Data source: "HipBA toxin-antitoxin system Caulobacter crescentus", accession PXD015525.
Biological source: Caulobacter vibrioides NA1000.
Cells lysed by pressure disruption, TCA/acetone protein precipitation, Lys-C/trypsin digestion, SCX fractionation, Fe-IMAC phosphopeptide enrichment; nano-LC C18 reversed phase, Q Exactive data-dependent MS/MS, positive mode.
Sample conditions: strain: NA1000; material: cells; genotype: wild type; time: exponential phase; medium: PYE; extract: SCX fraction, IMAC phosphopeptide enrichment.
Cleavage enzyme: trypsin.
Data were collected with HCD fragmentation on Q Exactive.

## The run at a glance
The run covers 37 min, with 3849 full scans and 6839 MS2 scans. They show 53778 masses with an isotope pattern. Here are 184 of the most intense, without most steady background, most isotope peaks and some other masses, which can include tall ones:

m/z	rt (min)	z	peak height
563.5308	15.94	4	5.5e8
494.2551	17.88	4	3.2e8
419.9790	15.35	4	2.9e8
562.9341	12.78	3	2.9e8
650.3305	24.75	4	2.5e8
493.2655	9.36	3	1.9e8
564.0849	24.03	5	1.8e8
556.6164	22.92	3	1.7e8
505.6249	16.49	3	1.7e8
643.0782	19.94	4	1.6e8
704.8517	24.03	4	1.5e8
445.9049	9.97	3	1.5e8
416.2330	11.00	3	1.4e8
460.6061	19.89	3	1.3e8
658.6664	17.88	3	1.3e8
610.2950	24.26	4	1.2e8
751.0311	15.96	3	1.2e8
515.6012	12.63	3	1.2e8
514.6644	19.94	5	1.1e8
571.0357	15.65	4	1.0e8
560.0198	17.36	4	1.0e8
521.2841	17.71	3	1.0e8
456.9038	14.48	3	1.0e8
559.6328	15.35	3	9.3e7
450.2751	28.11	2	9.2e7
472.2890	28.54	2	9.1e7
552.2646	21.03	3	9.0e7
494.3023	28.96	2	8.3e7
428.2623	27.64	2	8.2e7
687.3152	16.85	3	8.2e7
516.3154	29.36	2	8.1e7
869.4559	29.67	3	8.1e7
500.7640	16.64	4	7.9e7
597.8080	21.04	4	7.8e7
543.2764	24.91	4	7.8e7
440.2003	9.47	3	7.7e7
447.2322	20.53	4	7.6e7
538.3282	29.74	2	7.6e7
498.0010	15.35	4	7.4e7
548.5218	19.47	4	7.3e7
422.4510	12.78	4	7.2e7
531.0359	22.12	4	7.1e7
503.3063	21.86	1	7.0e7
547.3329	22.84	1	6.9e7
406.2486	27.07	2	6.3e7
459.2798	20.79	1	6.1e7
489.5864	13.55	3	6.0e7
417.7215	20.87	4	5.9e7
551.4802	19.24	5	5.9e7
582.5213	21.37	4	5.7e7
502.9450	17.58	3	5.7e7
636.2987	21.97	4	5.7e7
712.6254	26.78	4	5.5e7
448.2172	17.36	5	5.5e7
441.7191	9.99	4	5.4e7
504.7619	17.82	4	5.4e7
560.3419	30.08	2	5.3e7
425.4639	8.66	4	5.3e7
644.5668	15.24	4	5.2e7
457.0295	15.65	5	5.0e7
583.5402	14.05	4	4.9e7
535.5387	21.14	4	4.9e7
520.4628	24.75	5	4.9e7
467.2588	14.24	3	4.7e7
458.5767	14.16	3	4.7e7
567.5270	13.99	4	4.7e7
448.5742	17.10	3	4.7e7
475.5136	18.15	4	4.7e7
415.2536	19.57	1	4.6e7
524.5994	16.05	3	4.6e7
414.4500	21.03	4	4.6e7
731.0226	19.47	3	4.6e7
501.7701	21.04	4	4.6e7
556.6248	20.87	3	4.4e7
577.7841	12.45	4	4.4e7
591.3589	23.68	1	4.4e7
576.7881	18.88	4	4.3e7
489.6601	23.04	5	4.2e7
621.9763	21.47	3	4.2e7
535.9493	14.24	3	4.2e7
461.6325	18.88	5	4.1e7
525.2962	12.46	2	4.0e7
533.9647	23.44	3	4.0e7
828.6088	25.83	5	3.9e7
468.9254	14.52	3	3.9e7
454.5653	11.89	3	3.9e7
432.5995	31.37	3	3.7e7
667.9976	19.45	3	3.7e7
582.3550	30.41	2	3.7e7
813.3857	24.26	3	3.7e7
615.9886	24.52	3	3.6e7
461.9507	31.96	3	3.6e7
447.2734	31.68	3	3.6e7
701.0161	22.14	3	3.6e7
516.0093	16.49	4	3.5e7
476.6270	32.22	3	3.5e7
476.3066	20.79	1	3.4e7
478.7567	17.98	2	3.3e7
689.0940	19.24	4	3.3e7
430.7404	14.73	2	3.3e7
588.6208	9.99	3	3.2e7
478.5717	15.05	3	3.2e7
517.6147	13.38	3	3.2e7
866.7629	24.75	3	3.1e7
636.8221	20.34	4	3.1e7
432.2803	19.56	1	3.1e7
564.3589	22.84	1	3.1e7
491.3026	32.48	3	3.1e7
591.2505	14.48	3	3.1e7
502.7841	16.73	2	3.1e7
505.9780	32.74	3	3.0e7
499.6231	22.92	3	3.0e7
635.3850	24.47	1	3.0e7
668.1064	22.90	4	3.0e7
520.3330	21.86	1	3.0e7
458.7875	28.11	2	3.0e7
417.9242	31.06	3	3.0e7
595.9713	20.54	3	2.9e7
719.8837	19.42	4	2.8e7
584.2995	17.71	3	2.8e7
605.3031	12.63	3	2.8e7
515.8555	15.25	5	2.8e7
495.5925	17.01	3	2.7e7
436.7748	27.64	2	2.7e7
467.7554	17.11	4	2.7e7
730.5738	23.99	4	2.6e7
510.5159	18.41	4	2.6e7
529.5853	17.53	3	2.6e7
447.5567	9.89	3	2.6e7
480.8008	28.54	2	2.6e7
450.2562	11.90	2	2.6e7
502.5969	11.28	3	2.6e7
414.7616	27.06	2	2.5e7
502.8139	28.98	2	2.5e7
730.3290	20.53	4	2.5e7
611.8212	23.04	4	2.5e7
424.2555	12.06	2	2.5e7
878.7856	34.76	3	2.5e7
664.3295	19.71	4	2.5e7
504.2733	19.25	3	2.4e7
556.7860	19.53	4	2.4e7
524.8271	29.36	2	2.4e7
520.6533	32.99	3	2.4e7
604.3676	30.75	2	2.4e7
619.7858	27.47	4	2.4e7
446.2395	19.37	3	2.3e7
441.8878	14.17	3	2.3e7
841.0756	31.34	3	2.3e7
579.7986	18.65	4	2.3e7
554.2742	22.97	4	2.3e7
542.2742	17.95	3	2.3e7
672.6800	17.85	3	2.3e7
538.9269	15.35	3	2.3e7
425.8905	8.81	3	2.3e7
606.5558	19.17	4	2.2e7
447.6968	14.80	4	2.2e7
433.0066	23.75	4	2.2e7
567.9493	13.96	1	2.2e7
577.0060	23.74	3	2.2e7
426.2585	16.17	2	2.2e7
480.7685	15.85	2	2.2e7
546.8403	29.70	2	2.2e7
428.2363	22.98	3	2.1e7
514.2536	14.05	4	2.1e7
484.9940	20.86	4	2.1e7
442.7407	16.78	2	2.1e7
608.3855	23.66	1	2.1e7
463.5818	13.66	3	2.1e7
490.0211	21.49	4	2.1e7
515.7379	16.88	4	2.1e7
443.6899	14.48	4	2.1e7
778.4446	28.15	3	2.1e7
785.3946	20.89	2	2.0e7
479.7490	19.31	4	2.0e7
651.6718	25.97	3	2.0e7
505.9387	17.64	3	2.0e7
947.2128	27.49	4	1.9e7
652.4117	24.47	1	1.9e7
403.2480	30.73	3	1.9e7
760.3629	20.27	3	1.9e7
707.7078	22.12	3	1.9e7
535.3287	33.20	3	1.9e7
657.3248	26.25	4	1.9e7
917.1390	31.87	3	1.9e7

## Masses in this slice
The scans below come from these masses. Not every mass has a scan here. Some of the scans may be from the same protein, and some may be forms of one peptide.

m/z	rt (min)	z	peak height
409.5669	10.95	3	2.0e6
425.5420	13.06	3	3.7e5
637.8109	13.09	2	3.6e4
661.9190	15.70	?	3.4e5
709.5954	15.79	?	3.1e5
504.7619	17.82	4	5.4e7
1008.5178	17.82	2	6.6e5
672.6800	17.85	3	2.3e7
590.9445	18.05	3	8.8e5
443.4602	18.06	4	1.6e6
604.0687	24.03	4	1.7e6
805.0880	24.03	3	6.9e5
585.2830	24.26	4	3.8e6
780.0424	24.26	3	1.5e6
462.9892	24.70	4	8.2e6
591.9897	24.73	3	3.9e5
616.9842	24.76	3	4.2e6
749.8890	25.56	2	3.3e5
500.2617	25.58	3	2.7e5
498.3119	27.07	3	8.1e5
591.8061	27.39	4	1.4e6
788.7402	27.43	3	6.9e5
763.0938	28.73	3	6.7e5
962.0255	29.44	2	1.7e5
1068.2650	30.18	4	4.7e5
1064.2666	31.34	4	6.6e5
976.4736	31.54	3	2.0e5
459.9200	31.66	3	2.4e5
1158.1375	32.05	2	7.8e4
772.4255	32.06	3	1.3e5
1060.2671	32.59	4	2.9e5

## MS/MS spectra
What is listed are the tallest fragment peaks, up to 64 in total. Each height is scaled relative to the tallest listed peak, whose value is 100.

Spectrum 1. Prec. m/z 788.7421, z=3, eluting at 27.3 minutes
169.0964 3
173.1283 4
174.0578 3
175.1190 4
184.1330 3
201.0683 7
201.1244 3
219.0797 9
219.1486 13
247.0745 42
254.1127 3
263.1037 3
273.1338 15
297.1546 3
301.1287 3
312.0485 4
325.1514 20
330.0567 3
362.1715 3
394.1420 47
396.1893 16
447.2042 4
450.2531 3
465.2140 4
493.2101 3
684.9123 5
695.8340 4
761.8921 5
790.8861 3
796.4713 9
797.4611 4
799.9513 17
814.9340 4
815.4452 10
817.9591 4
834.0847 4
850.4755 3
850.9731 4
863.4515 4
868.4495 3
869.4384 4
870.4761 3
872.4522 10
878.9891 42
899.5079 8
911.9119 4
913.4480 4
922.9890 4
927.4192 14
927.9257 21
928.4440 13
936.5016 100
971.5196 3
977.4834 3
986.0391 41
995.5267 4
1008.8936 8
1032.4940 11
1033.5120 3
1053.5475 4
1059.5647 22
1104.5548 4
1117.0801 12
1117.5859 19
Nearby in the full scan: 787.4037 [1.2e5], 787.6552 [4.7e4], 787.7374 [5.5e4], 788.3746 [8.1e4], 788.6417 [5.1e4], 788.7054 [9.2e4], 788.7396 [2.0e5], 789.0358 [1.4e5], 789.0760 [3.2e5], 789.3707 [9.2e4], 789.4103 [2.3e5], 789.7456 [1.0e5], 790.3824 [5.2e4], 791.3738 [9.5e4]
Marked peaks:
y7	899.51
y7^2	450.25
y11^2	684.91
y13^2 +TE	799.95
y14^2 +T	850.48
y15^2 +G	878.99
y16^2 +D	936.50
y17^2 +V	986.04
y18^2 +F	1059.56
y19^2 +D	1117.08
b2 +MD	247.07
b3 +F	394.14
b4 +V	493.21
y15-17^2	870.48
a2	219.08
a4	465.21
internal PA	169.10
internal TV-28	173.13
internal TV	201.12
internal DF	263.10
internal DFV	362.17
y14^2 13C	850.97
y19^2 13C	1117.59
Sequence: MDFVDGTTETVRIPAEIWRK (confidence 0.90)

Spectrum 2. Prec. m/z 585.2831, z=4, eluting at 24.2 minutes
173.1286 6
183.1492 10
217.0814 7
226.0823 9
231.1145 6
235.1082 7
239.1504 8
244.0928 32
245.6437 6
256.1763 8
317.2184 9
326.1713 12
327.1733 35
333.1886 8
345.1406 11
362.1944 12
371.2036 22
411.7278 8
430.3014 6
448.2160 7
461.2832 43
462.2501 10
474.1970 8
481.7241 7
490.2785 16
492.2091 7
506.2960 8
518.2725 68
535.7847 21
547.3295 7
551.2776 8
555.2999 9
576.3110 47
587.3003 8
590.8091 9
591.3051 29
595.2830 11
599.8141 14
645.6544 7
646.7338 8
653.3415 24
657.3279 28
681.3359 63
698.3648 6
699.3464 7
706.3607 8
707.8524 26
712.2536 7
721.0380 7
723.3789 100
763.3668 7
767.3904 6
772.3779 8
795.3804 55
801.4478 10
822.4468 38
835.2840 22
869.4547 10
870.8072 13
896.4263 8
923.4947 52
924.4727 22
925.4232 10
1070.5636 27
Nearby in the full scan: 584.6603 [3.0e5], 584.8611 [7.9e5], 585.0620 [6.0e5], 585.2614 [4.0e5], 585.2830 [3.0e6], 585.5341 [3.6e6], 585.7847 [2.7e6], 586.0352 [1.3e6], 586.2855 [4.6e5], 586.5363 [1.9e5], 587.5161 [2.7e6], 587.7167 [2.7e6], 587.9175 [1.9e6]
Marked peaks:
y4	461.28
y5 +D	576.31
y6 +F	723.38
y6^2	362.19
y7 +V	822.45
y7^2	411.73
y8 +T	923.49
y8^2	462.25
y9 +F	1070.56
y9^2	535.78
y10^2 +Q	599.81
y11^2 +D	657.33
y12^2 +T	707.85
y13^2 +E	772.38
b2 +VR	256.18
b3 +D	371.20
b4 +F	518.27
b5 +Y	681.34
b6 +N	795.38
y10-18^2	590.81
y10-17^2	591.31
y13-18^2	763.37
b2-17	239.15
a4	490.28
a5	653.34
internal TD	217.08
internal NE-18	226.08
internal NE	244.09
internal NET	345.14
internal TDQF	492.21
Sequence: VRDFYNETDQFTVFDSARK (confidence 0.99)

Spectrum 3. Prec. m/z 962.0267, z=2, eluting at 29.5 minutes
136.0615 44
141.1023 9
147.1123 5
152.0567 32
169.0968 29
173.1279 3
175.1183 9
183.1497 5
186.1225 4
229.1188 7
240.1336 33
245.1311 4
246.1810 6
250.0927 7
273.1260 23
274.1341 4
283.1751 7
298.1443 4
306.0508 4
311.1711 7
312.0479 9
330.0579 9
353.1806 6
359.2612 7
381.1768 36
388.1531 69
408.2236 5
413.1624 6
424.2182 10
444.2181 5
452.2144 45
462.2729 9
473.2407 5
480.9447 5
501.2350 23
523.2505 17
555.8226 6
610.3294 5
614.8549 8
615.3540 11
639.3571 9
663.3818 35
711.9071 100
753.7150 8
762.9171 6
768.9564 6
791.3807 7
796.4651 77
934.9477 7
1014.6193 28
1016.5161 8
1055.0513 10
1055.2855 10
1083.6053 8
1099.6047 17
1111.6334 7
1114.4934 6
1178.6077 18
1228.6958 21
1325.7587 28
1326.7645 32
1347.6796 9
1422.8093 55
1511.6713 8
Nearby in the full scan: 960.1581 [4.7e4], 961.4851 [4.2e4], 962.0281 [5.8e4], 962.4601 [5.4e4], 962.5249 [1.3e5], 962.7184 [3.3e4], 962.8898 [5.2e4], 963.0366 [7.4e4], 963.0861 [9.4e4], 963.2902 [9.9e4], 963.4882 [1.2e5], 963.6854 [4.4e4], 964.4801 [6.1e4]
Marked peaks:
y1 +K	147.11
y2 +V	246.18
y3 +L	359.26
y11	1228.70
y11^2	614.85
y12 +P	1325.76
y12^2	663.38
y13 +P	1422.81
y13^2	711.91
b2 +(fo)-MI	273.13
b3 +D	388.15
b4 +L	501.24
a2	245.13
a4	473.24
internal PPPAV	462.27
y11^2 13C	615.35
y12 13C	1326.76
Sequence: (fo)-MIDLPPPAVPARYDLVK (confidence 0.90)

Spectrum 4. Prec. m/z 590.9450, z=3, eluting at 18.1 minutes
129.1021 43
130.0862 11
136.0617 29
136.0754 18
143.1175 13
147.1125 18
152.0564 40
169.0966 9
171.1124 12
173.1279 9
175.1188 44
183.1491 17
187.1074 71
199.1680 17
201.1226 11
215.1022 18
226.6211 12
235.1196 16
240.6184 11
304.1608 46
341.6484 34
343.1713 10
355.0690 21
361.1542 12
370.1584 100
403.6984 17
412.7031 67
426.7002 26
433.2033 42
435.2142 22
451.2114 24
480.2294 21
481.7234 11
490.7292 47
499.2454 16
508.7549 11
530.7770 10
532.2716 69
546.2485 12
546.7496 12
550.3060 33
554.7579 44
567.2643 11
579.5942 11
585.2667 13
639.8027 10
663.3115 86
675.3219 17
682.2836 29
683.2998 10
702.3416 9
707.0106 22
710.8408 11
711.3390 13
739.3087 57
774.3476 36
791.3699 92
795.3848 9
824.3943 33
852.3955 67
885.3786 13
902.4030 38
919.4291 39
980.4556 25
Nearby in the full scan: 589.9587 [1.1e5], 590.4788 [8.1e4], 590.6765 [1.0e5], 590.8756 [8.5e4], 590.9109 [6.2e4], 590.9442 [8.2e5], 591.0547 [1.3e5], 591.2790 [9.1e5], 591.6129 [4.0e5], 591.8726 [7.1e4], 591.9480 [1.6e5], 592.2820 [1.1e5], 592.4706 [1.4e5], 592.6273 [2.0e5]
Marked peaks:
y1 +R	175.12
y2 +E	304.16
y3 +E	433.20
y4 +V	532.27
y5 +M	663.31
y6 +Q	791.37
y7 +Q	919.43
b3 +ARD	343.17
b4 +H	480.23
b4^2	240.62
b5 +S	567.26
b6 +D	682.28
b6^2	341.65
b7 +G	739.31
b7^2	370.16
b8 +L	852.40
b8^2	426.70
b9 +Q	980.46
b9^2	490.73
b10^2 +Q	554.76
y6-17	774.35
y7-17	902.40
y7-18^2	451.21
b7-18^2	361.15
b9-18^2	481.72
b10-17^2	546.25
a8	824.39
parent-17^3	585.27
internal GL-28	143.12
internal GL	171.11
b10-17^2 13C	546.75
Sequence: ARDHSDGLQQMVEER (confidence 0.99)

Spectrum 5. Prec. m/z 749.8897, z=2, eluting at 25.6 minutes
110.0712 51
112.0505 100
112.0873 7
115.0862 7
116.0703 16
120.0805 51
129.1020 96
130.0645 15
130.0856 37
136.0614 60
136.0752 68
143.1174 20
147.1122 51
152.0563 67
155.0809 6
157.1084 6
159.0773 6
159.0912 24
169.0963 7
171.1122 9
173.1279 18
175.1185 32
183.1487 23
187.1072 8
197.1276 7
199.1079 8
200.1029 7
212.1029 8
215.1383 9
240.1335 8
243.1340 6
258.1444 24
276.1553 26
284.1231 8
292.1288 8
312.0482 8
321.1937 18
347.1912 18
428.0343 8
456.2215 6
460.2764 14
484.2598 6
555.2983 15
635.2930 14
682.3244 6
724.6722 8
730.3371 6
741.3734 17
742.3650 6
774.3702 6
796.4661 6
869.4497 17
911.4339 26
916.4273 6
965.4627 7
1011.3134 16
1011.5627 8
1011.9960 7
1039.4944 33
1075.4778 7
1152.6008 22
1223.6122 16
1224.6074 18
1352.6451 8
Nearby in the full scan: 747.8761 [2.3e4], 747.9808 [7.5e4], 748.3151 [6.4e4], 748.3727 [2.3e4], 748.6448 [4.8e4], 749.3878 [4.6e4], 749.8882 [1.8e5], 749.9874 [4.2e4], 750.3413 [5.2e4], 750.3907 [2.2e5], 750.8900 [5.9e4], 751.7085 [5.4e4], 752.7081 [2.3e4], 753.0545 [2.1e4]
Marked peaks:
y1 +K	147.11
y2 +E	276.16
y3 +A	347.19
y4 +L	460.28
b4	635.29
b6 +LY	911.43
b6^2	456.22
b7 +Q	1039.49
b8 +L	1152.60
b9 +A	1223.61
b10 +E	1352.65
y1-18	129.10
y1-17	130.09
y2-18	258.14
parent-17^2	741.37
immonium R-17	112.09
immonium Y	136.08
immonium W	159.09
b9 13C	1224.61
Sequence: RYWELYQLAEK (confidence 0.99)

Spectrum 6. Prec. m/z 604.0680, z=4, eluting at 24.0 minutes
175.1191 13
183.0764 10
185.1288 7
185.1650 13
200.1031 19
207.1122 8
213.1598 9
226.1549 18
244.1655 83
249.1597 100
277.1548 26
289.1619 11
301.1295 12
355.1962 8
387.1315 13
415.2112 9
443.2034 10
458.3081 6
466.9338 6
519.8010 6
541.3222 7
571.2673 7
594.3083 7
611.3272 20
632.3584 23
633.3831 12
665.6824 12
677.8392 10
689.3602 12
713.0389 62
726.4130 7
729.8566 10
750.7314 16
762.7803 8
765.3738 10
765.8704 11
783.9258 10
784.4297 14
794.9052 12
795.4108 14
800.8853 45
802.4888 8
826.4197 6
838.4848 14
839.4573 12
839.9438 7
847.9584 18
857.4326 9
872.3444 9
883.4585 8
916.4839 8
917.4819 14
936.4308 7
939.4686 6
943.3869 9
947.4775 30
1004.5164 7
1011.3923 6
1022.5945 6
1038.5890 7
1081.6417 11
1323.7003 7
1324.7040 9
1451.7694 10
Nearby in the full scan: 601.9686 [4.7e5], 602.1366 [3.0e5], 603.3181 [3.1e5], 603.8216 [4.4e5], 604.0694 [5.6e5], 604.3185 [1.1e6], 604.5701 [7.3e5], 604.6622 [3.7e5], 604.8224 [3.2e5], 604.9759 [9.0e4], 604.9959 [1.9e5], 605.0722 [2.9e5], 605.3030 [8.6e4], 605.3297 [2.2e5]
Marked peaks:
y2 +PK	244.17
y10	1081.64
y10^2	541.32
y12^2 +AL	633.38
y14^2 +AD	726.41
y15^2 +D	783.93
y16^2 +Q	847.96
y17^2 +H	916.48
y17^3	611.33
y18^3 +Y	665.68
y19^3 +A	689.36
y20^3 +A	713.04
y21^3 +L	750.73
b2 +YL	277.15
y2-18	226.15
y3-18	355.20
a2	249.16
internal LA	185.13
internal YH	301.13
internal AAYH	443.20
y15^2 13C	784.43
Sequence: YLAAYHQDADALGALRPTLEPK (confidence 0.99)

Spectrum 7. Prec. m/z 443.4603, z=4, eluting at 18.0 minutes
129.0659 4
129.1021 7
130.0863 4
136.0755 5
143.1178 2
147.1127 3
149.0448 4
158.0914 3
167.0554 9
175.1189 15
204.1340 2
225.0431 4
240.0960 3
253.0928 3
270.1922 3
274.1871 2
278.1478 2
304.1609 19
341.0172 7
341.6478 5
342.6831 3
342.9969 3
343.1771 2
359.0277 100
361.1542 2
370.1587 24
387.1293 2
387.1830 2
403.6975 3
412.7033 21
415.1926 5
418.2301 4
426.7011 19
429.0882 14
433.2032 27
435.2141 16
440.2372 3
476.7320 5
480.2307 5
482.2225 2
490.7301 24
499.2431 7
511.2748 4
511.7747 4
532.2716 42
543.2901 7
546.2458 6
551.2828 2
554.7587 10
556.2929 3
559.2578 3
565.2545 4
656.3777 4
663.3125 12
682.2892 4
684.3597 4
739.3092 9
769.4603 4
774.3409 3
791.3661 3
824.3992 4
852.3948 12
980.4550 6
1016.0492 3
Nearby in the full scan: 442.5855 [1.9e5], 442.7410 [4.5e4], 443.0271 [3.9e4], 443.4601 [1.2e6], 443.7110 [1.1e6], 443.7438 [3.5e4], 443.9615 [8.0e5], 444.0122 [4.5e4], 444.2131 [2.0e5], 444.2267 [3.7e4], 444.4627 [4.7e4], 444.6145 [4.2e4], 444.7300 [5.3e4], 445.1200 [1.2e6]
Same neutral mass as scan 4, at another charge and at about the same time. Recurring here: that scan's b9^2, b10^2, y1, y2, y3, y4, y5 and y6.
Marked peaks:
y1 +R	175.12
y2 +E	304.16
y3 +E	433.20
y4 +V	532.27
y5 +M	663.31
y6 +Q	791.37
b4	480.23
b6 +SD	682.29
b6^2	341.65
b7 +G	739.31
b7^2	370.16
b8 +L	852.39
b8^2	426.70
b9 +Q	980.46
b9^2	490.73
b10^2 +Q	554.76
y1-17	158.09
y3-18	415.19
y6-17	774.34
y6-18^2	387.18
b7-18^2	361.15
b10-17^2	546.25
a8	824.40
internal DH	253.09
Sequence: ARDHSDGLQQMVEER (confidence 0.99)

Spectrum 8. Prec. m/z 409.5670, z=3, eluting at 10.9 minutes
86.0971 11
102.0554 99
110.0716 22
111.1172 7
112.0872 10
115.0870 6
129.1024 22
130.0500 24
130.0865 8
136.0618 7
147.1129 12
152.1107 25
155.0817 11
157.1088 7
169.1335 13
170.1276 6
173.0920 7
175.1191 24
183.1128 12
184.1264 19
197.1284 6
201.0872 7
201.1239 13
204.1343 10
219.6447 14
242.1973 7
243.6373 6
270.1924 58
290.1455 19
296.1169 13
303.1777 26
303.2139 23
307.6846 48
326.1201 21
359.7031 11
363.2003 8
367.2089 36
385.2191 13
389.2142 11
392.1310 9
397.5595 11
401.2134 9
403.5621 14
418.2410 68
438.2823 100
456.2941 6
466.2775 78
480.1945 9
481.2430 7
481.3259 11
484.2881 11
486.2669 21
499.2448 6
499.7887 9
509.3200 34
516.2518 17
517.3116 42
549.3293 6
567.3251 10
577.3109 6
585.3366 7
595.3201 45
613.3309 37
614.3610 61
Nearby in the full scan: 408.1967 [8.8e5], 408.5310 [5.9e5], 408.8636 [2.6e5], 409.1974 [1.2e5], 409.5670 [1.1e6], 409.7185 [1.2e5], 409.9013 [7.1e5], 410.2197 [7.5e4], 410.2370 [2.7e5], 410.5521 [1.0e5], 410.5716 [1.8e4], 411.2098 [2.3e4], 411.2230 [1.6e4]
Marked peaks:
y1 +K	147.11
y2 +R	303.21
y2^2	152.11
y3 +D	418.24
y4 +V	517.31
y5 +P	614.36
y5^2	307.68
y8^2 +RVE	499.79
y9^2 +V	549.33
b3 +EVR	385.22
b4 +V	484.29
b5 +E	613.33
y1-18	129.10
y1-17	130.09
y3-17	401.21
y6-18^2	363.20
b3-18	367.21
b4-18	466.28
b5-18	595.32
a1	102.06
a2	201.12
a4	456.29
a5	585.34
parent-18^3	403.56
internal PV-28	169.13
internal PV	197.13
immonium R-17	112.09
Sequence: EVRVEPVDRK (confidence 0.99)

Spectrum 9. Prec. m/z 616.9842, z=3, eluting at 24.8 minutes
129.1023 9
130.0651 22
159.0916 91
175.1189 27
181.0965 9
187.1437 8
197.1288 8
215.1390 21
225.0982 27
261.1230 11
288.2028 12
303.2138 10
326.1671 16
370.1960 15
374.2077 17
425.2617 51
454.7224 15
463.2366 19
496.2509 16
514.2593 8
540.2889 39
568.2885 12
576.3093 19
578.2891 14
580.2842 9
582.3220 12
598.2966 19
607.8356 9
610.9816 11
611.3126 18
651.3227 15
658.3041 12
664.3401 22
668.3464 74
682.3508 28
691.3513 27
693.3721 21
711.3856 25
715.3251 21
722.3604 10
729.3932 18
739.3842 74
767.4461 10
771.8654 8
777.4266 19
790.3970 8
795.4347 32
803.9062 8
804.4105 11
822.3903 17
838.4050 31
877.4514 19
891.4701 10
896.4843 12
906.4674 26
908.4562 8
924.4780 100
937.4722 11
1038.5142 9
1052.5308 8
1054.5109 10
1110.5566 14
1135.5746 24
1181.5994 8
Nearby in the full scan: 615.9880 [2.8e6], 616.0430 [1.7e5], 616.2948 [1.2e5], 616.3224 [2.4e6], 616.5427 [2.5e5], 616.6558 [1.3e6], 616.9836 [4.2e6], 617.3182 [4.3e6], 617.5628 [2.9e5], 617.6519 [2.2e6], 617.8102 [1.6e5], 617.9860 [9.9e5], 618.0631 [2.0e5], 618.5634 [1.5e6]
Marked peaks:
y1 +R	175.12
y2 +L	288.20
y3 +H	425.26
y4 +D	540.29
y5 +Q	668.35
y6 +A	739.38
y6^2	370.20
y7^2 +W	463.24
y8 +E	1054.51
y13^2	803.91
b4	514.26
b5 +P	611.31
b6 +A	682.35
b7 +L	795.43
b8 +E	924.48
b9 +W	1110.56
b10 +A	1181.60
y5-17	651.32
y5-17^2	326.17
y6-17	722.36
y7-17^2	454.72
b4-18	496.25
b6-18	664.34
b7-18	777.43
b8-18	906.47
a2	215.14
a7	767.45
a8	896.48
parent-18^3	610.98
immonium W	159.09
y13^2 13C	804.41
Sequence: ELDRPALEWAQDHLR (confidence 0.99)

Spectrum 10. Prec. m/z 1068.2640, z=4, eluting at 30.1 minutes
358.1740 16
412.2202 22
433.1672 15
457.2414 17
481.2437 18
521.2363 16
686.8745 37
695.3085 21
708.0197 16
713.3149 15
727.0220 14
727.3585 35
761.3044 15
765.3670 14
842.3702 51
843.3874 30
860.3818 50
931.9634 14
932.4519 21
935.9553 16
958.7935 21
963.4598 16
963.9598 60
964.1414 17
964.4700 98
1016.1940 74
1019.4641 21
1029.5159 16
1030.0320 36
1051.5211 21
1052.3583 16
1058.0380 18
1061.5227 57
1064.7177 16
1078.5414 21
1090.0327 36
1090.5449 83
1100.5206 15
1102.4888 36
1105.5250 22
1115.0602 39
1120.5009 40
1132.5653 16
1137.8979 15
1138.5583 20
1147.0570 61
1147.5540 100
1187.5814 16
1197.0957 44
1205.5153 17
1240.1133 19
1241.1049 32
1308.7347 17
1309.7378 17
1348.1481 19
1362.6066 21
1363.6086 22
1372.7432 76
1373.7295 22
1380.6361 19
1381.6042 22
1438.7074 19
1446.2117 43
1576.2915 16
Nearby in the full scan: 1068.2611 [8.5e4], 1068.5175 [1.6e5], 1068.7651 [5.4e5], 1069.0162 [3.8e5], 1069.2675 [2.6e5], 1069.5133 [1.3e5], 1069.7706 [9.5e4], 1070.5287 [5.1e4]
Marked peaks:
y12	1372.74
y12^2	686.87
y17^2	963.46
y19^2 +PV	1061.52
y19^3	708.02
y20^2 +G	1090.03
y20^3	727.02
y21^2 +N	1147.06
y23^2 +SV	1240.11
y27^3	964.14
b6	713.31
b7 +F	860.38
b9 +PY	1120.50
b11 +PY	1380.64
y12-64	1308.73
y20-64^2	1058.04
y21-64^2	1115.06
y21-17^2	1138.56
y22-18^2	1187.58
b6-18	695.31
b7-18	842.37
b9-18	1102.49
b11-18	1362.61
internal PYP	358.17
internal PVSQ	412.22
internal PYPV	457.24
internal PYPY	521.24
y20^3 13C	727.36
y21^2 13C	1147.55
y12-64 13C	1309.74
b11-18 13C	1363.61
Sequence: VYSDFTFPYPYPVSQSVNGPVGGM(ox)EYPM(ox)ITFNGPRPVK (confidence 0.90)

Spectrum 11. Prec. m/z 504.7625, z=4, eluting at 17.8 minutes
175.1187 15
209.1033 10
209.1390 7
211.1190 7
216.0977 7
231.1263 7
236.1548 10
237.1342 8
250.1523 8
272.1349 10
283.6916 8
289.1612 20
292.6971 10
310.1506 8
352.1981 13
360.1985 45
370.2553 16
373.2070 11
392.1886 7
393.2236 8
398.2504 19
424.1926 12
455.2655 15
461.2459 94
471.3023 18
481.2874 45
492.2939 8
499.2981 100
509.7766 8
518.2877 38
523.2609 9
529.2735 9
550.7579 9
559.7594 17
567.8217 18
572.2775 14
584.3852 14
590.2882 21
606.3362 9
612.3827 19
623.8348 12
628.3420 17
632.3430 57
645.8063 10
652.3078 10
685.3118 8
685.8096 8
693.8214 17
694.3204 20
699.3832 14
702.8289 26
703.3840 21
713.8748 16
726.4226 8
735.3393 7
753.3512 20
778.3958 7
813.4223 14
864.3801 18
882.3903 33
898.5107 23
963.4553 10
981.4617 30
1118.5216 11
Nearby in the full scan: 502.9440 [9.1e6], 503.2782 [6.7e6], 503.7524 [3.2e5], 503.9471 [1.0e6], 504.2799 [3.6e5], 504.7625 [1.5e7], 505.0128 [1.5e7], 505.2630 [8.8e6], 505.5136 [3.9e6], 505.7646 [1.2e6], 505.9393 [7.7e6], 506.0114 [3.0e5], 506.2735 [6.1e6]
Marked peaks:
y1 +R	175.12
y2 +N	289.16
y3 +A	360.20
y4 +T	461.25
y4^2	231.13
y5 +E	590.29
y6 +Y	753.35
y7 +E	882.39
y8 +V	981.46
y9 +H	1118.52
y9^2	559.76
y11^2 +TA	645.81
y12^2 +N	702.83
b4	398.25
b5 +T	499.30
b5^2	250.15
b6 +I	612.38
b7 +N	726.42
b9 +TA	898.51
b10^2 +H	518.29
b11^2 +V	567.82
b12^2 +E	632.34
b13^2 +Y	713.87
b14^2 +E	778.40
y2-17	272.13
y5-18	572.28
y6-18	735.34
y7-18	864.38
y8-18	963.46
y9-18^2	550.76
y12-18^2	693.82
y12-17^2	694.32
b2-17	211.12
b5-18	481.29
b10-17^2	509.78
b12-17^2	623.83
a4	370.26
a5	471.30
a6	584.39
internal AH	209.10
internal HV-28	209.14
internal NT	216.10
internal HV	237.13
internal TAH	310.15
internal NTAH	424.19
Sequence: ARGITINTAHVEYETANR (confidence 0.99)

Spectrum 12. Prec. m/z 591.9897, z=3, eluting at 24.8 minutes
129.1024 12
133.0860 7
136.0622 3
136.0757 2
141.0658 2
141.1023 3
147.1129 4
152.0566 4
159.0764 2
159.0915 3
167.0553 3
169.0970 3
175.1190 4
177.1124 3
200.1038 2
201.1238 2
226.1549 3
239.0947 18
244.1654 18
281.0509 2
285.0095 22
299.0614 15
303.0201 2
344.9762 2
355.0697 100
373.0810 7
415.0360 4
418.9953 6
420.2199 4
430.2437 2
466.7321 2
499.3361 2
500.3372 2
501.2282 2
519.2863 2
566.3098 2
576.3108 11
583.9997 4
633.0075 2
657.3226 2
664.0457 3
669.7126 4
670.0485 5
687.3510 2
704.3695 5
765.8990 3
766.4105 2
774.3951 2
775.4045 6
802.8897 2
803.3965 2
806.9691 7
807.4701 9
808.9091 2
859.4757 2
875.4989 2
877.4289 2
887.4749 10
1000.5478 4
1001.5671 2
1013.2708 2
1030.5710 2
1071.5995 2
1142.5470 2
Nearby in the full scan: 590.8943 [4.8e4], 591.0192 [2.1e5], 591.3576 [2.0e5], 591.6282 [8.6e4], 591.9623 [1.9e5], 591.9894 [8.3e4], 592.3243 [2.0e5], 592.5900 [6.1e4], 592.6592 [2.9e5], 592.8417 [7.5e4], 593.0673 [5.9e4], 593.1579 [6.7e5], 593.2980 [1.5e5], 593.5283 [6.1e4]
Marked peaks:
y1 +K	147.11
y2 +P	244.17
b9	1030.57
b13^2	765.90
y1-18	129.10
y2-18	226.15
parent^2	887.47
immonium W	159.09
Sequence: KFIWDALGVKQEDPK (confidence 0.60)

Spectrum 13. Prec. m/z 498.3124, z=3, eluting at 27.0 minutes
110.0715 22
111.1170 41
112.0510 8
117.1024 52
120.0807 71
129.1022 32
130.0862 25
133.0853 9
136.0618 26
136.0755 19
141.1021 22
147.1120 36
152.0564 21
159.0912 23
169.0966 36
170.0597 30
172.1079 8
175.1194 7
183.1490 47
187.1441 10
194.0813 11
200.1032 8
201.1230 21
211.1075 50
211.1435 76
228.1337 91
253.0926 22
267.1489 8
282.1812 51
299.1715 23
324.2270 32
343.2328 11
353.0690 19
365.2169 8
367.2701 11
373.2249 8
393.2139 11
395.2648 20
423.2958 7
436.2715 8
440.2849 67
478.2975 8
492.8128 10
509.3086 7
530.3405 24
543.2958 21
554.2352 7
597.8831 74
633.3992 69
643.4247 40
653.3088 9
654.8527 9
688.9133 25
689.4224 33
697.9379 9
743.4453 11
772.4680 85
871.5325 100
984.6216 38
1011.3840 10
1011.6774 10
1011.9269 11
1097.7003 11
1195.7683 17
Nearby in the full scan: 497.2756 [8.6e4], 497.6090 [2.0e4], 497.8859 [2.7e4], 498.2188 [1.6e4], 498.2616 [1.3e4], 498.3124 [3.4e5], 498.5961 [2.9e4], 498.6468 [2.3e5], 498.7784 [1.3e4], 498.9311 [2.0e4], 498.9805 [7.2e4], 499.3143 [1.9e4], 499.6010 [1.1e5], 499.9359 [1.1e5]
Marked peaks:
y1 +K	147.11
y4 +NRL	530.34
y5 +I	643.42
y6 +E	772.47
y7 +V	871.53
y7^2	436.27
y8 +I	984.62
y8^2	492.81
y9 +L	1097.70
y10^2 +P	597.88
y11^2 +A	633.40
b2 +VQ	228.13
b3 +A	299.17
b5 +PL	509.31
y1-18	129.10
y1-17	130.09
y12-17^2	688.91
b2-17	211.11
internal AP-28	141.10
internal AP	169.10
internal QA-28	172.11
internal PL-28	183.15
internal QA	200.10
internal PL	211.14
internal APL	282.18
internal PLI	324.23
internal APLI	395.26
internal PLIV	423.30
Sequence: VQAPLIVEINRLK (confidence 0.99)

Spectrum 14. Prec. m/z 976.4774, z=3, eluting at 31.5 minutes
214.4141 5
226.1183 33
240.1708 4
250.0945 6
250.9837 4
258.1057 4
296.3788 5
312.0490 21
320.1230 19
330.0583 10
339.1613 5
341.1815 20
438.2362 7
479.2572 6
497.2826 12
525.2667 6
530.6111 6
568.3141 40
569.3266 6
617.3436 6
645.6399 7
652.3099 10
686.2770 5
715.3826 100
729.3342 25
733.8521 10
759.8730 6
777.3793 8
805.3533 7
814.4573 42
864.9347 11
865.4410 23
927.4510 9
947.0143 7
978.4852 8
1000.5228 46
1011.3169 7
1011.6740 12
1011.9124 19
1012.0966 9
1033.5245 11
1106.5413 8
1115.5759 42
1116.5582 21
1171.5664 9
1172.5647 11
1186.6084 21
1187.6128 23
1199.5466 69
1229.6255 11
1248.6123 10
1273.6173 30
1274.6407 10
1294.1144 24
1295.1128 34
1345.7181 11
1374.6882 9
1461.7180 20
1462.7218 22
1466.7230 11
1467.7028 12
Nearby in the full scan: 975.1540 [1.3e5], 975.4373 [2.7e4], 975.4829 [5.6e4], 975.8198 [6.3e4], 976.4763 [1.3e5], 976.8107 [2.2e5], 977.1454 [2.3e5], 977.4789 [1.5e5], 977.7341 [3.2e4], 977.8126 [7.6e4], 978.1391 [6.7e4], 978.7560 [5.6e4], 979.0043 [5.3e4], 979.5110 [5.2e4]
Marked peaks:
y3 +PQP	341.18
y4 +R	497.28
y5 +A	568.31
y6 +F	715.38
y7 +V	814.46
y8 +W	1000.52
y9 +D	1115.58
y10 +A	1186.61
y11 +S	1273.62
y12 +T	1374.69
y13 +S	1461.72
y16^2 +PGL	864.93
b3 +GFD	320.12
b10	1199.55
b13 +PGL	1466.72
b13^2	733.85
b14^2 +S	777.38
b23^2	1294.11
y2-18	226.12
b21-18^2	1171.57
y10 13C	1187.61
y13 13C	1462.72
Sequence: GFDLDGYRFQPGLSTSADWVFARPQP (confidence 0.99)

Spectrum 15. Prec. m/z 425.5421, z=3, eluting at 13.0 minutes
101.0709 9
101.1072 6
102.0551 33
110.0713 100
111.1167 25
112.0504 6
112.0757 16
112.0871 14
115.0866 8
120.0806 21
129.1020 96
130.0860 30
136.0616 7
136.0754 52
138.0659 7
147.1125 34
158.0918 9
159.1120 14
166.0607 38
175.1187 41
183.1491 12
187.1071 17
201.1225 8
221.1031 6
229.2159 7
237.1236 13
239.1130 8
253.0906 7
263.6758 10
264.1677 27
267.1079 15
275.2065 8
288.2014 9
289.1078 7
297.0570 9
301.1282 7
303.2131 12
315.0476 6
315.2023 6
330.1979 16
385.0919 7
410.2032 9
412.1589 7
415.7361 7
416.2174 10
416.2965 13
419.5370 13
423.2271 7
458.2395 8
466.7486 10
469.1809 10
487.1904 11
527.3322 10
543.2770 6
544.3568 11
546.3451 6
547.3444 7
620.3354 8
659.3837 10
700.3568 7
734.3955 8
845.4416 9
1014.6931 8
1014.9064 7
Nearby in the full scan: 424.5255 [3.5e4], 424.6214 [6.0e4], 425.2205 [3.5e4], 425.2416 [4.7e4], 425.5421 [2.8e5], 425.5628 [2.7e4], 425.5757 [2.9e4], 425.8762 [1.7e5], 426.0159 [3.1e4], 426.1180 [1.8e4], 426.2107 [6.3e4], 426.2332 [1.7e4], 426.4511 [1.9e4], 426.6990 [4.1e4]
Marked peaks:
y1 +K	147.11
y2 +R	303.21
y3 +I	416.30
y4 +Q	544.36
y5 +D	659.38
y5^2	330.20
y7 +GE	845.44
y7^2	423.23
b1 +(fo)-H	166.06
b2 +T	267.11
b4 +YG	487.19
y1-18	129.10
y1-17	130.09
y4-17	527.33
y4-17^2	264.17
b3-18	412.16
b4-18	469.18
a1	138.07
a2	239.11
parent-18^3	419.54
immonium Q	101.07
immonium K	101.11
immonium E	102.06
immonium H	110.07
immonium R-17	112.09
immonium Y	136.08
Sequence: (fo)-HTYGEDQIRK (confidence 0.85)

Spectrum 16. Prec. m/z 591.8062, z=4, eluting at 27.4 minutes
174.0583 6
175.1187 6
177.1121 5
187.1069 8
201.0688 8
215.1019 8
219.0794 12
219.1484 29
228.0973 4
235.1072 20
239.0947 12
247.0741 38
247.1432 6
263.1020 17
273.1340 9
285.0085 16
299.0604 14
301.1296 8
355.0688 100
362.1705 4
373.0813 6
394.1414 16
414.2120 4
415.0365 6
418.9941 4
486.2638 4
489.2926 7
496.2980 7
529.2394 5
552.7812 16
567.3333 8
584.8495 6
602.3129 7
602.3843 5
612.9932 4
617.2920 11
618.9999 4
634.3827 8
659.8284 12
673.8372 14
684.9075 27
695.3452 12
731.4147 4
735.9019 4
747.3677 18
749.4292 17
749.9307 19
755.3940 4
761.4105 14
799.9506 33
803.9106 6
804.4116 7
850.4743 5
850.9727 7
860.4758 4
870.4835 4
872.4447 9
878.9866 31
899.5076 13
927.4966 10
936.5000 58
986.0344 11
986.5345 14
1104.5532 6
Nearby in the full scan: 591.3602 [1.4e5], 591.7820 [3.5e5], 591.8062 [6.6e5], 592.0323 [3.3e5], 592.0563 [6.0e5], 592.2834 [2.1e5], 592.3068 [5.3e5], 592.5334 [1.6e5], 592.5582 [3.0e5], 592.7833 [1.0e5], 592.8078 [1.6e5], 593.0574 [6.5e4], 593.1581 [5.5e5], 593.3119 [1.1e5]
The same neutral mass as scan 1, in a different charge state and at about the same time. Recurring here: that scan's b3, y7, y11^2, y13^2, y14^2, y15^2, y16^2 and y17^2.
Marked peaks:
y3 +WRK	489.29
y5 +EI	731.41
y7 +PA	899.51
y9^2 +RI	584.85
y10^2 +V	634.38
y11^2 +T	684.91
y12^2 +E	749.43
y13^2 +T	799.95
y14^2 +T	850.47
y15^2 +G	878.99
y16^2 +D	936.50
y17^2 +V	986.03
b2 +MD	247.07
b3 +F	394.14
y16-18^2	927.50
a2	219.08
internal DFV	362.17
internal ETVR	486.26
y12^2 13C	749.93
y14^2 13C	850.97
y17^2 13C	986.53
Sequence: MDFVDGTTETVRIPAEIWRK (confidence 0.99)
Probably co-isolated: NWLDVDTMADVDEVGHAHLAR [z=4] - y1 175.12, b2 301.13, b3 414.21, y4 496.30, b4 529.24, y5 567.33, y7 761.41, y10 1104.55

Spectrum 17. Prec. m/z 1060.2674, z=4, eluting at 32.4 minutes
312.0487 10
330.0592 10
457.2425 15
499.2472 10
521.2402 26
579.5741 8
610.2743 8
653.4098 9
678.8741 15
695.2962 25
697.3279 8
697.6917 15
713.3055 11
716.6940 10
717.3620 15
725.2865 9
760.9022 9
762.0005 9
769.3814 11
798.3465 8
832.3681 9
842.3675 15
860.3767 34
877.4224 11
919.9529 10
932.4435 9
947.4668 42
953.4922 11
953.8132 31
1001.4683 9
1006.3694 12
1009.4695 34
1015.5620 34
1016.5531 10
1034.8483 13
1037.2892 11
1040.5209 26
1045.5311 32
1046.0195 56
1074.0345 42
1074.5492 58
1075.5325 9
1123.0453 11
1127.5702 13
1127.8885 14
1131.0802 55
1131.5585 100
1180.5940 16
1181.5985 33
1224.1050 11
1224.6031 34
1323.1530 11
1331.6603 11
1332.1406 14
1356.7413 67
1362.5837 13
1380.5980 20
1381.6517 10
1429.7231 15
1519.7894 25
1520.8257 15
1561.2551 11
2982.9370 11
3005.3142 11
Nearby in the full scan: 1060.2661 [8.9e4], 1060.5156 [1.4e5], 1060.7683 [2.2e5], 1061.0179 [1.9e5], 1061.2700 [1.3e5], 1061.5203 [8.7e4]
Relative to scan 10, the neutral mass is about 31.99 Da lighter. Shared peaks include that scan's b6 and b7. Moved by the same mass, divided by the ion's charge: that scan's y17^2 to 947.47, y19^2 to 1045.53, y20^2 to 1074.03, y21^2 to 1131.08, y23^2 to 1224.11.
Marked peaks:
y6	653.41
y9 +TFN	1015.56
y12 +PMI	1356.74
y12^2	678.87
y13 +Y	1519.79
y17^2	947.47
y19^2 +PV	1045.53
y20^2 +G	1074.03
y21^2 +N	1131.08
y22^2 +V	1180.59
y23^2 +S	1224.11
y25^2 +SQ	1331.66
y27^2 +PV	1429.72
y27^3	953.49
b6	713.31
b7 +F	860.38
b11	1380.60
y25-17^2	1323.15
b6-18	695.30
b7-18	842.37
b11-18	1362.58
internal PYPV	457.24
internal PVSQS	499.25
internal PYPY	521.24
internal PYPYPV	717.36
Sequence: VYSDFTFPYPYPVSQSVNGPVGGMEYPMITFNGPRPVK (confidence 0.90)

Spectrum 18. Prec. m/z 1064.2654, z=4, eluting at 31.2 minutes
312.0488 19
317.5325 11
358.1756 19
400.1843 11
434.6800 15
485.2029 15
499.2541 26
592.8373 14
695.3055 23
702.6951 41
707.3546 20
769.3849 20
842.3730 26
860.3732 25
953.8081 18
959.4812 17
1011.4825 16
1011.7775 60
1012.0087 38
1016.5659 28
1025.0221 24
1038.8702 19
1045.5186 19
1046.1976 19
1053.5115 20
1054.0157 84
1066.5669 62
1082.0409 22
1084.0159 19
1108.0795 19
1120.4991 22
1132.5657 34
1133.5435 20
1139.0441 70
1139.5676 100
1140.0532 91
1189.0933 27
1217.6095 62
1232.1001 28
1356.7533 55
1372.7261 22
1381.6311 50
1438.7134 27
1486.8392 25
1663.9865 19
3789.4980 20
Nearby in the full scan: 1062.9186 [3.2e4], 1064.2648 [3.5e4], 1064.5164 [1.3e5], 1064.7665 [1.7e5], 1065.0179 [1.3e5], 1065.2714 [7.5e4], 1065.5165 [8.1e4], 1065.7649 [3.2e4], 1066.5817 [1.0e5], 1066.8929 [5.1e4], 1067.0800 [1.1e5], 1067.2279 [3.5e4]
Relative to scan 10, the neutral mass is about 15.99 Da lighter. Shared peaks include scan 10's b7 and b9. Moved by the same mass, divided by the ion's charge: that scan's y12 to 1356.75, y19^2 to 1053.51, y19^3 to 702.70, y20^2 to 1082.04, y21^2 to 1139.04.
Marked peaks:
y12	1356.75
y19^2	1053.51
y19^3	702.70
y20^2 +G	1082.04
y21^2 +N	1139.04
y23^2 +SV	1232.10
y29^3	1045.52
b7	860.37
b9 +PY	1120.50
b6-18	695.31
b7-18	842.37
internal PYP	358.18
internal PVSQS	499.25
Sequence: VYSDFTFPYPYPVSQSVNGPVGGM(ox)EYPMITFNGPRPVK (confidence 0.50); VYSDFTFPYPYPVSQSVNGPVGGMEYPM(ox)ITFNGPRPVK (confidence 0.10)
Too few site-determining ions to place the modification firmly.

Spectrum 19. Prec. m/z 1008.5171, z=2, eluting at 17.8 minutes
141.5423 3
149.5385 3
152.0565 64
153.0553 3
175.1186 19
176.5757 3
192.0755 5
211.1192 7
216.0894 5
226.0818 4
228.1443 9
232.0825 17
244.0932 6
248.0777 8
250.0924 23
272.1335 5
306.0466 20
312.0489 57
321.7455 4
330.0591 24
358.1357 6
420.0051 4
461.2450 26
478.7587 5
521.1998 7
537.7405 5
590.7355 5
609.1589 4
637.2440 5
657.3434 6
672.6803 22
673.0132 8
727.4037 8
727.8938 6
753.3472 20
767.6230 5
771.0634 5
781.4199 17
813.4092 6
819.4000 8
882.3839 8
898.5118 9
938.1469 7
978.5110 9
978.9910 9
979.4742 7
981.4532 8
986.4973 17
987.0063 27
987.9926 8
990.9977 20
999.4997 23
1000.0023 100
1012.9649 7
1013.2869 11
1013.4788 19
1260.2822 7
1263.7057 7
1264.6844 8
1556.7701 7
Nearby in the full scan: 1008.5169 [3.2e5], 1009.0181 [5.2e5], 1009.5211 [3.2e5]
Same neutral mass as scan 11, at another charge and at about the same time. Shared peaks include that scan's b9, y1, y4, y6, y7 and y8.
Marked peaks:
y1 +R	175.12
y4 +TAN	461.25
y6 +YE	753.35
y7 +E	882.38
y8 +V	981.45
b2 +AR	228.14
b9	898.51
y2-17	272.13
b2-17	211.12
parent-18^2	999.50
parent-17^2	1000.00
Sequence: ARGITINTAHVEYETANR (confidence 0.90)

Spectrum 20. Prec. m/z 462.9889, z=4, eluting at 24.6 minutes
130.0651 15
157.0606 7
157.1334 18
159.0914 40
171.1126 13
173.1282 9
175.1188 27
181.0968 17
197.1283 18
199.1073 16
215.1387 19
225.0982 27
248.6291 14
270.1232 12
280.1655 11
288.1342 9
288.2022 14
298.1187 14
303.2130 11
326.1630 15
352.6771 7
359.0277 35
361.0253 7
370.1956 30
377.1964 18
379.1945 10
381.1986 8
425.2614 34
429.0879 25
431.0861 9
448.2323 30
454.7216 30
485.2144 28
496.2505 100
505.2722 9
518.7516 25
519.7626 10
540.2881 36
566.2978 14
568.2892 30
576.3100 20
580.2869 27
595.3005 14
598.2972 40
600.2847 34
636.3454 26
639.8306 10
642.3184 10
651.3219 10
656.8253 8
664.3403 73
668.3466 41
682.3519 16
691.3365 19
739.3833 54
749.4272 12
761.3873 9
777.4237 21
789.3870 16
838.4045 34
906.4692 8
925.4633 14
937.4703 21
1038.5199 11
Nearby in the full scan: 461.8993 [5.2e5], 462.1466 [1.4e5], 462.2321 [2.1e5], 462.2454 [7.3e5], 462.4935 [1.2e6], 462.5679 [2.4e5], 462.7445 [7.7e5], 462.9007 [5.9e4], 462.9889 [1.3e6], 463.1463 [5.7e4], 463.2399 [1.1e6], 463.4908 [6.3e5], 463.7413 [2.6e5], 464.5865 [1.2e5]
Same neutral mass as scan 9, in a different charge state and at about the same time. The peaks in common include that scan's b6, y1, y2, y3, y4, y5, y6 and y6^2.
Marked peaks:
y1 +R	175.12
y2 +L	288.20
y3 +H	425.26
y4 +D	540.29
y5 +Q	668.35
y6 +A	739.38
y6^2	370.20
y7 +W	925.46
b6	682.35
y5-17	651.32
y5-17^2	326.16
y7-17^2	454.72
y8-18^2	518.75
b4-18	496.25
b4-18^2	248.63
b6-18	664.34
b7-18	777.42
b8-18	906.47
a2	215.14
immonium W	159.09
Sequence: ELDRPALEWAQDHLR (confidence 0.99)

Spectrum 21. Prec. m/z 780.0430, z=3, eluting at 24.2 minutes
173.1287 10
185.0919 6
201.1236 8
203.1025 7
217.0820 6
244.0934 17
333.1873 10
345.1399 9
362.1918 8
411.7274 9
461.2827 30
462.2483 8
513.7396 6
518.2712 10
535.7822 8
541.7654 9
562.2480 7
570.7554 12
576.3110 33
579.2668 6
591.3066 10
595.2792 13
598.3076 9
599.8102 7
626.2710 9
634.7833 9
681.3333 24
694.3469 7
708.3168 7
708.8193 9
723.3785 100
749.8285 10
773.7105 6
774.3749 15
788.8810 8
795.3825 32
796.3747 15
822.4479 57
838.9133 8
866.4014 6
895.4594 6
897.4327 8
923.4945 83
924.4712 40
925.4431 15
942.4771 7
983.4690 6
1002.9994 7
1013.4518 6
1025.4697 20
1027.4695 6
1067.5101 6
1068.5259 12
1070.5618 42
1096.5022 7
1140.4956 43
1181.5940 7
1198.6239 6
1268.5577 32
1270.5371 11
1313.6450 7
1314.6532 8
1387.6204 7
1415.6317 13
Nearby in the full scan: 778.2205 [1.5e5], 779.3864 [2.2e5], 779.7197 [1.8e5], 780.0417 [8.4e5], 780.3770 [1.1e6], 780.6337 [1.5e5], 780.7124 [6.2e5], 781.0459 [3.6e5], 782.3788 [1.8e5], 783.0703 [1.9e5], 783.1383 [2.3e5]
The same neutral mass as scan 2, in a different charge state and at about the same time. Shared peaks include that scan's y6^2, y7, y7^2, y8, y8^2, y9, y9^2 and y10^2.
Marked peaks:
y4	461.28
y5 +D	576.31
y6 +F	723.38
y6^2	362.19
y7 +V	822.45
y7^2	411.73
y8 +T	923.49
y8^2	462.25
y9 +F	1070.56
y9^2	535.78
y10 +Q	1198.62
y10^2	599.81
y11 +D	1313.65
b4	518.27
b5 +Y	681.33
b6 +N	795.38
b8 +ET	1025.47
b9 +D	1140.50
b9^2	570.76
b10 +Q	1268.56
b10^2	634.78
b11 +F	1415.63
b11^2	708.32
b18^2	1096.50
y10-17	1181.59
y10-17^2	591.31
b9-17^2	562.25
b10-17^2	626.27
b12-18^2	749.83
a11	1387.62
parent-17^3	774.37
internal TV-28	173.13
internal TV	201.12
internal TD	217.08
internal NE	244.09
internal NET	345.14
b11^2 13C	708.82
y11 13C	1314.65
Sequence: VRDFYNETDQFTVFDSARK (confidence 0.99)

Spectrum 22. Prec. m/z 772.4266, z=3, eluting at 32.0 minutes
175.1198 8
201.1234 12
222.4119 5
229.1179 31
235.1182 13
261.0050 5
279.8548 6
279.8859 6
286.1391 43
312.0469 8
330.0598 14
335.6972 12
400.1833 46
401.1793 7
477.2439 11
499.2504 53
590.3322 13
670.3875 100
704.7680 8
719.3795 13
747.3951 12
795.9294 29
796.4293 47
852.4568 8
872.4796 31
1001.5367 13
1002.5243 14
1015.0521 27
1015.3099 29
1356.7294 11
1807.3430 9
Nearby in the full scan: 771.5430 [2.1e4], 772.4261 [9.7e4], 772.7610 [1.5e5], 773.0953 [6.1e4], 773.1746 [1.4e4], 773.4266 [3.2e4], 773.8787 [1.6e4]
Marked peaks:
y1 +R	175.12
y6	670.39
y6^2	335.70
y8 +TT	872.48
y9 +E	1001.54
y12 +ELL	1356.73
y13^2 +H	747.40
y14^2 +P	795.93
y15^2 +I	852.46
b2 +(fo)-SL	229.12
b3 +G	286.14
b4 +N	400.18
b5 +V	499.25
a2	201.12
internal PH	235.12
internal IPHE	477.24
internal PHELL	590.33
y14^2 13C	796.43
Sequence: (fo)-SLGNVIIPHELLETTPGEVIR (confidence 0.90)

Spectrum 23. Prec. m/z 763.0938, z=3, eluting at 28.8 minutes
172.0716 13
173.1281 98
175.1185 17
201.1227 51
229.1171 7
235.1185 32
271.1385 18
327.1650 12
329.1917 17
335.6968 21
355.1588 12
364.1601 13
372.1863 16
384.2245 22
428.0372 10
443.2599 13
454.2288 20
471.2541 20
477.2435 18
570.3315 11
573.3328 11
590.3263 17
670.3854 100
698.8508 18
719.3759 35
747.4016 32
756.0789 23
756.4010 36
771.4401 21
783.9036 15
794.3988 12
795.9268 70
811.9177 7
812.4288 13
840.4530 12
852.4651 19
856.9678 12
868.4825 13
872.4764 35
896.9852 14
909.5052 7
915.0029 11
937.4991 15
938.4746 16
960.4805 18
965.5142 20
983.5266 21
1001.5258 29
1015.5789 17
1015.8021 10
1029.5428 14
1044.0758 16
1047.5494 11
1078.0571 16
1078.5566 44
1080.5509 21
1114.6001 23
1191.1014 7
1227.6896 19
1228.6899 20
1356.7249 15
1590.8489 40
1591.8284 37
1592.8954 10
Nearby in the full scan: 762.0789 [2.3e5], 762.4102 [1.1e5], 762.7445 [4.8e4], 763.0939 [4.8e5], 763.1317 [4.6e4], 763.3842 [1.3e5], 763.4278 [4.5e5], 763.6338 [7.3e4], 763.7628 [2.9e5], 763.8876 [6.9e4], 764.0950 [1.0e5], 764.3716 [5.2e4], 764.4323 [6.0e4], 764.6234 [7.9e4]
Compared with scan 22, the neutral mass is about 28.00 Da lighter. The peaks in common include scan 22's y6, y6^2, y8, y9, y12, y13^2, y14^2 and y15^2. Moved by the same mass: scan 22's b2 to 201.12, b4 to 372.19, b5 to 471.25.
Marked peaks:
y1 +R	175.12
y5	573.33
y6 +P	670.39
y6^2	335.70
y7 +T	771.44
y8 +T	872.48
y9 +E	1001.53
y10 +L	1114.60
y11 +L	1227.69
y12 +E	1356.72
y13^2 +H	747.40
y14 +P	1590.85
y14^2	795.93
y15^2 +I	852.47
y19^2	1044.08
b2 +SL	201.12
b4 +GN	372.19
b5 +V	471.25
b4-17	355.16
b5-17	454.23
a2	173.13
a5	443.26
internal GN	172.07
internal EV	229.12
internal PH	235.12
internal GNV	271.14
internal PHE	364.16
internal LGNV	384.22
internal IPHE	477.24
internal PHELL	590.33
y11 13C	1228.69
Sequence: SLGNVIIPHELLETTPGEVIR (confidence 0.99)

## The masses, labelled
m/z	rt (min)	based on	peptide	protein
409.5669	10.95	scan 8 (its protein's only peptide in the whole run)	EVRVEPVDRK	rnr (rests on one peptide)
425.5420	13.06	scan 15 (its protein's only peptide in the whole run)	(fo)-HTYGEDQIRK	Aminopeptidase N (A0A0H3CCT8) (rests on one peptide)
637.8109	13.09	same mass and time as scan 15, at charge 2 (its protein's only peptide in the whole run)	(fo)-HTYGEDQIRK	Aminopeptidase N (A0A0H3CCT8) (rests on one peptide)
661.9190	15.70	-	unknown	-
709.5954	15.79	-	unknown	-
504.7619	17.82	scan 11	ARGITINTAHVEYETANR	tufA
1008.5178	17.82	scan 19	ARGITINTAHVEYETANR	tufA
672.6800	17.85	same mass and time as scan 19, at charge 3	ARGITINTAHVEYETANR	tufA
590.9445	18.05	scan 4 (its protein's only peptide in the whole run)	ARDHSDGLQQMVEER	lovK (rests on one peptide)
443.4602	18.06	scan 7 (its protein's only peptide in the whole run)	ARDHSDGLQQMVEER	lovK (rests on one peptide)
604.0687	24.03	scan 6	YLAAYHQDADALGALRPTLEPK	cysS
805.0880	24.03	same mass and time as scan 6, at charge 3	YLAAYHQDADALGALRPTLEPK	cysS
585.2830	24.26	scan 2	VRDFYNETDQFTVFDSARK	Membrane alanine aminopeptidase (A0A0H3C5Y0)
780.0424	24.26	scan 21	VRDFYNETDQFTVFDSARK	Membrane alanine aminopeptidase (A0A0H3C5Y0)
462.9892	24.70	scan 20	ELDRPALEWAQDHLR	CCNA_03496
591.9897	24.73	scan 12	KFIWDALGVKQEDPK (uncertain)	Membrane alanine aminopeptidase (A0A0H3C5Y0), if the peptide is right
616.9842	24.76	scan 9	ELDRPALEWAQDHLR	CCNA_03496
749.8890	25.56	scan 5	RYWELYQLAEK	kynA
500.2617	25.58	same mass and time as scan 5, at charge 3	RYWELYQLAEK	kynA
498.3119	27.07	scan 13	VQAPLIVEINRLK	nadA
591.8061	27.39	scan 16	MDFVDGTTETVRIPAEIWRK	Membrane alanine aminopeptidase (A0A0H3C5Y0)
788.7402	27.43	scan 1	MDFVDGTTETVRIPAEIWRK	Membrane alanine aminopeptidase (A0A0H3C5Y0)
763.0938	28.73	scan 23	SLGNVIIPHELLETTPGEVIR	cysS
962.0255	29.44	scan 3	(fo)-MIDLPPPAVPARYDLVK	nadA
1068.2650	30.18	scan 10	VYSDFTFPYPYPVSQSVNGPVGGM(ox)EYPM(ox)ITFNGPRPVK	Membrane alanine aminopeptidase (A0A0H3C5Y0)
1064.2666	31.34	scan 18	VYSDFTFPYPYPVSQSVNGPVGGM(ox)EYPMITFNGPRPVK (uncertain)	Membrane alanine aminopeptidase (A0A0H3C5Y0), if the peptide is right
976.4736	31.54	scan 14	GFDLDGYRFQPGLSTSADWVFARPQP	CCNA_03496
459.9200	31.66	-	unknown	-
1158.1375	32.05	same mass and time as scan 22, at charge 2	(fo)-SLGNVIIPHELLETTPGEVIR	cysS
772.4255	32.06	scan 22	(fo)-SLGNVIIPHELLETTPGEVIR	cysS
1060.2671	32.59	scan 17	VYSDFTFPYPYPVSQSVNGPVGGMEYPMITFNGPRPVK	Membrane alanine aminopeptidase (A0A0H3C5Y0)

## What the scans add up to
- Scans 1, 2, 10, 16, 17 and 21: 3 peptides of Membrane alanine aminopeptidase (CCNA_01202, A0A0H3C5Y0). These scans cover residues 387-424, 644-662 and 704-723 of its 807 residues. Scans 12 and 18 may belong here too.
- Scans 3 and 13: 2 peptides of Quinolinate synthase (nadA, B8H2F3). These scans cover residues 42-54 and 341-357 of its 367 residues.
- Scans 6, 22 and 23: 2 peptides of Cysteine--tRNA ligase (cysS, B8GZS3). These scans cover residues 95-116 and 273-293 of its 463 residues.
- Scans 9, 14 and 20: 2 peptides of UPF0246 protein CCNA_03496 (CCNA_03496, B8H5B6). These scans cover residues 93-107 and 230-255 of its 255 residues.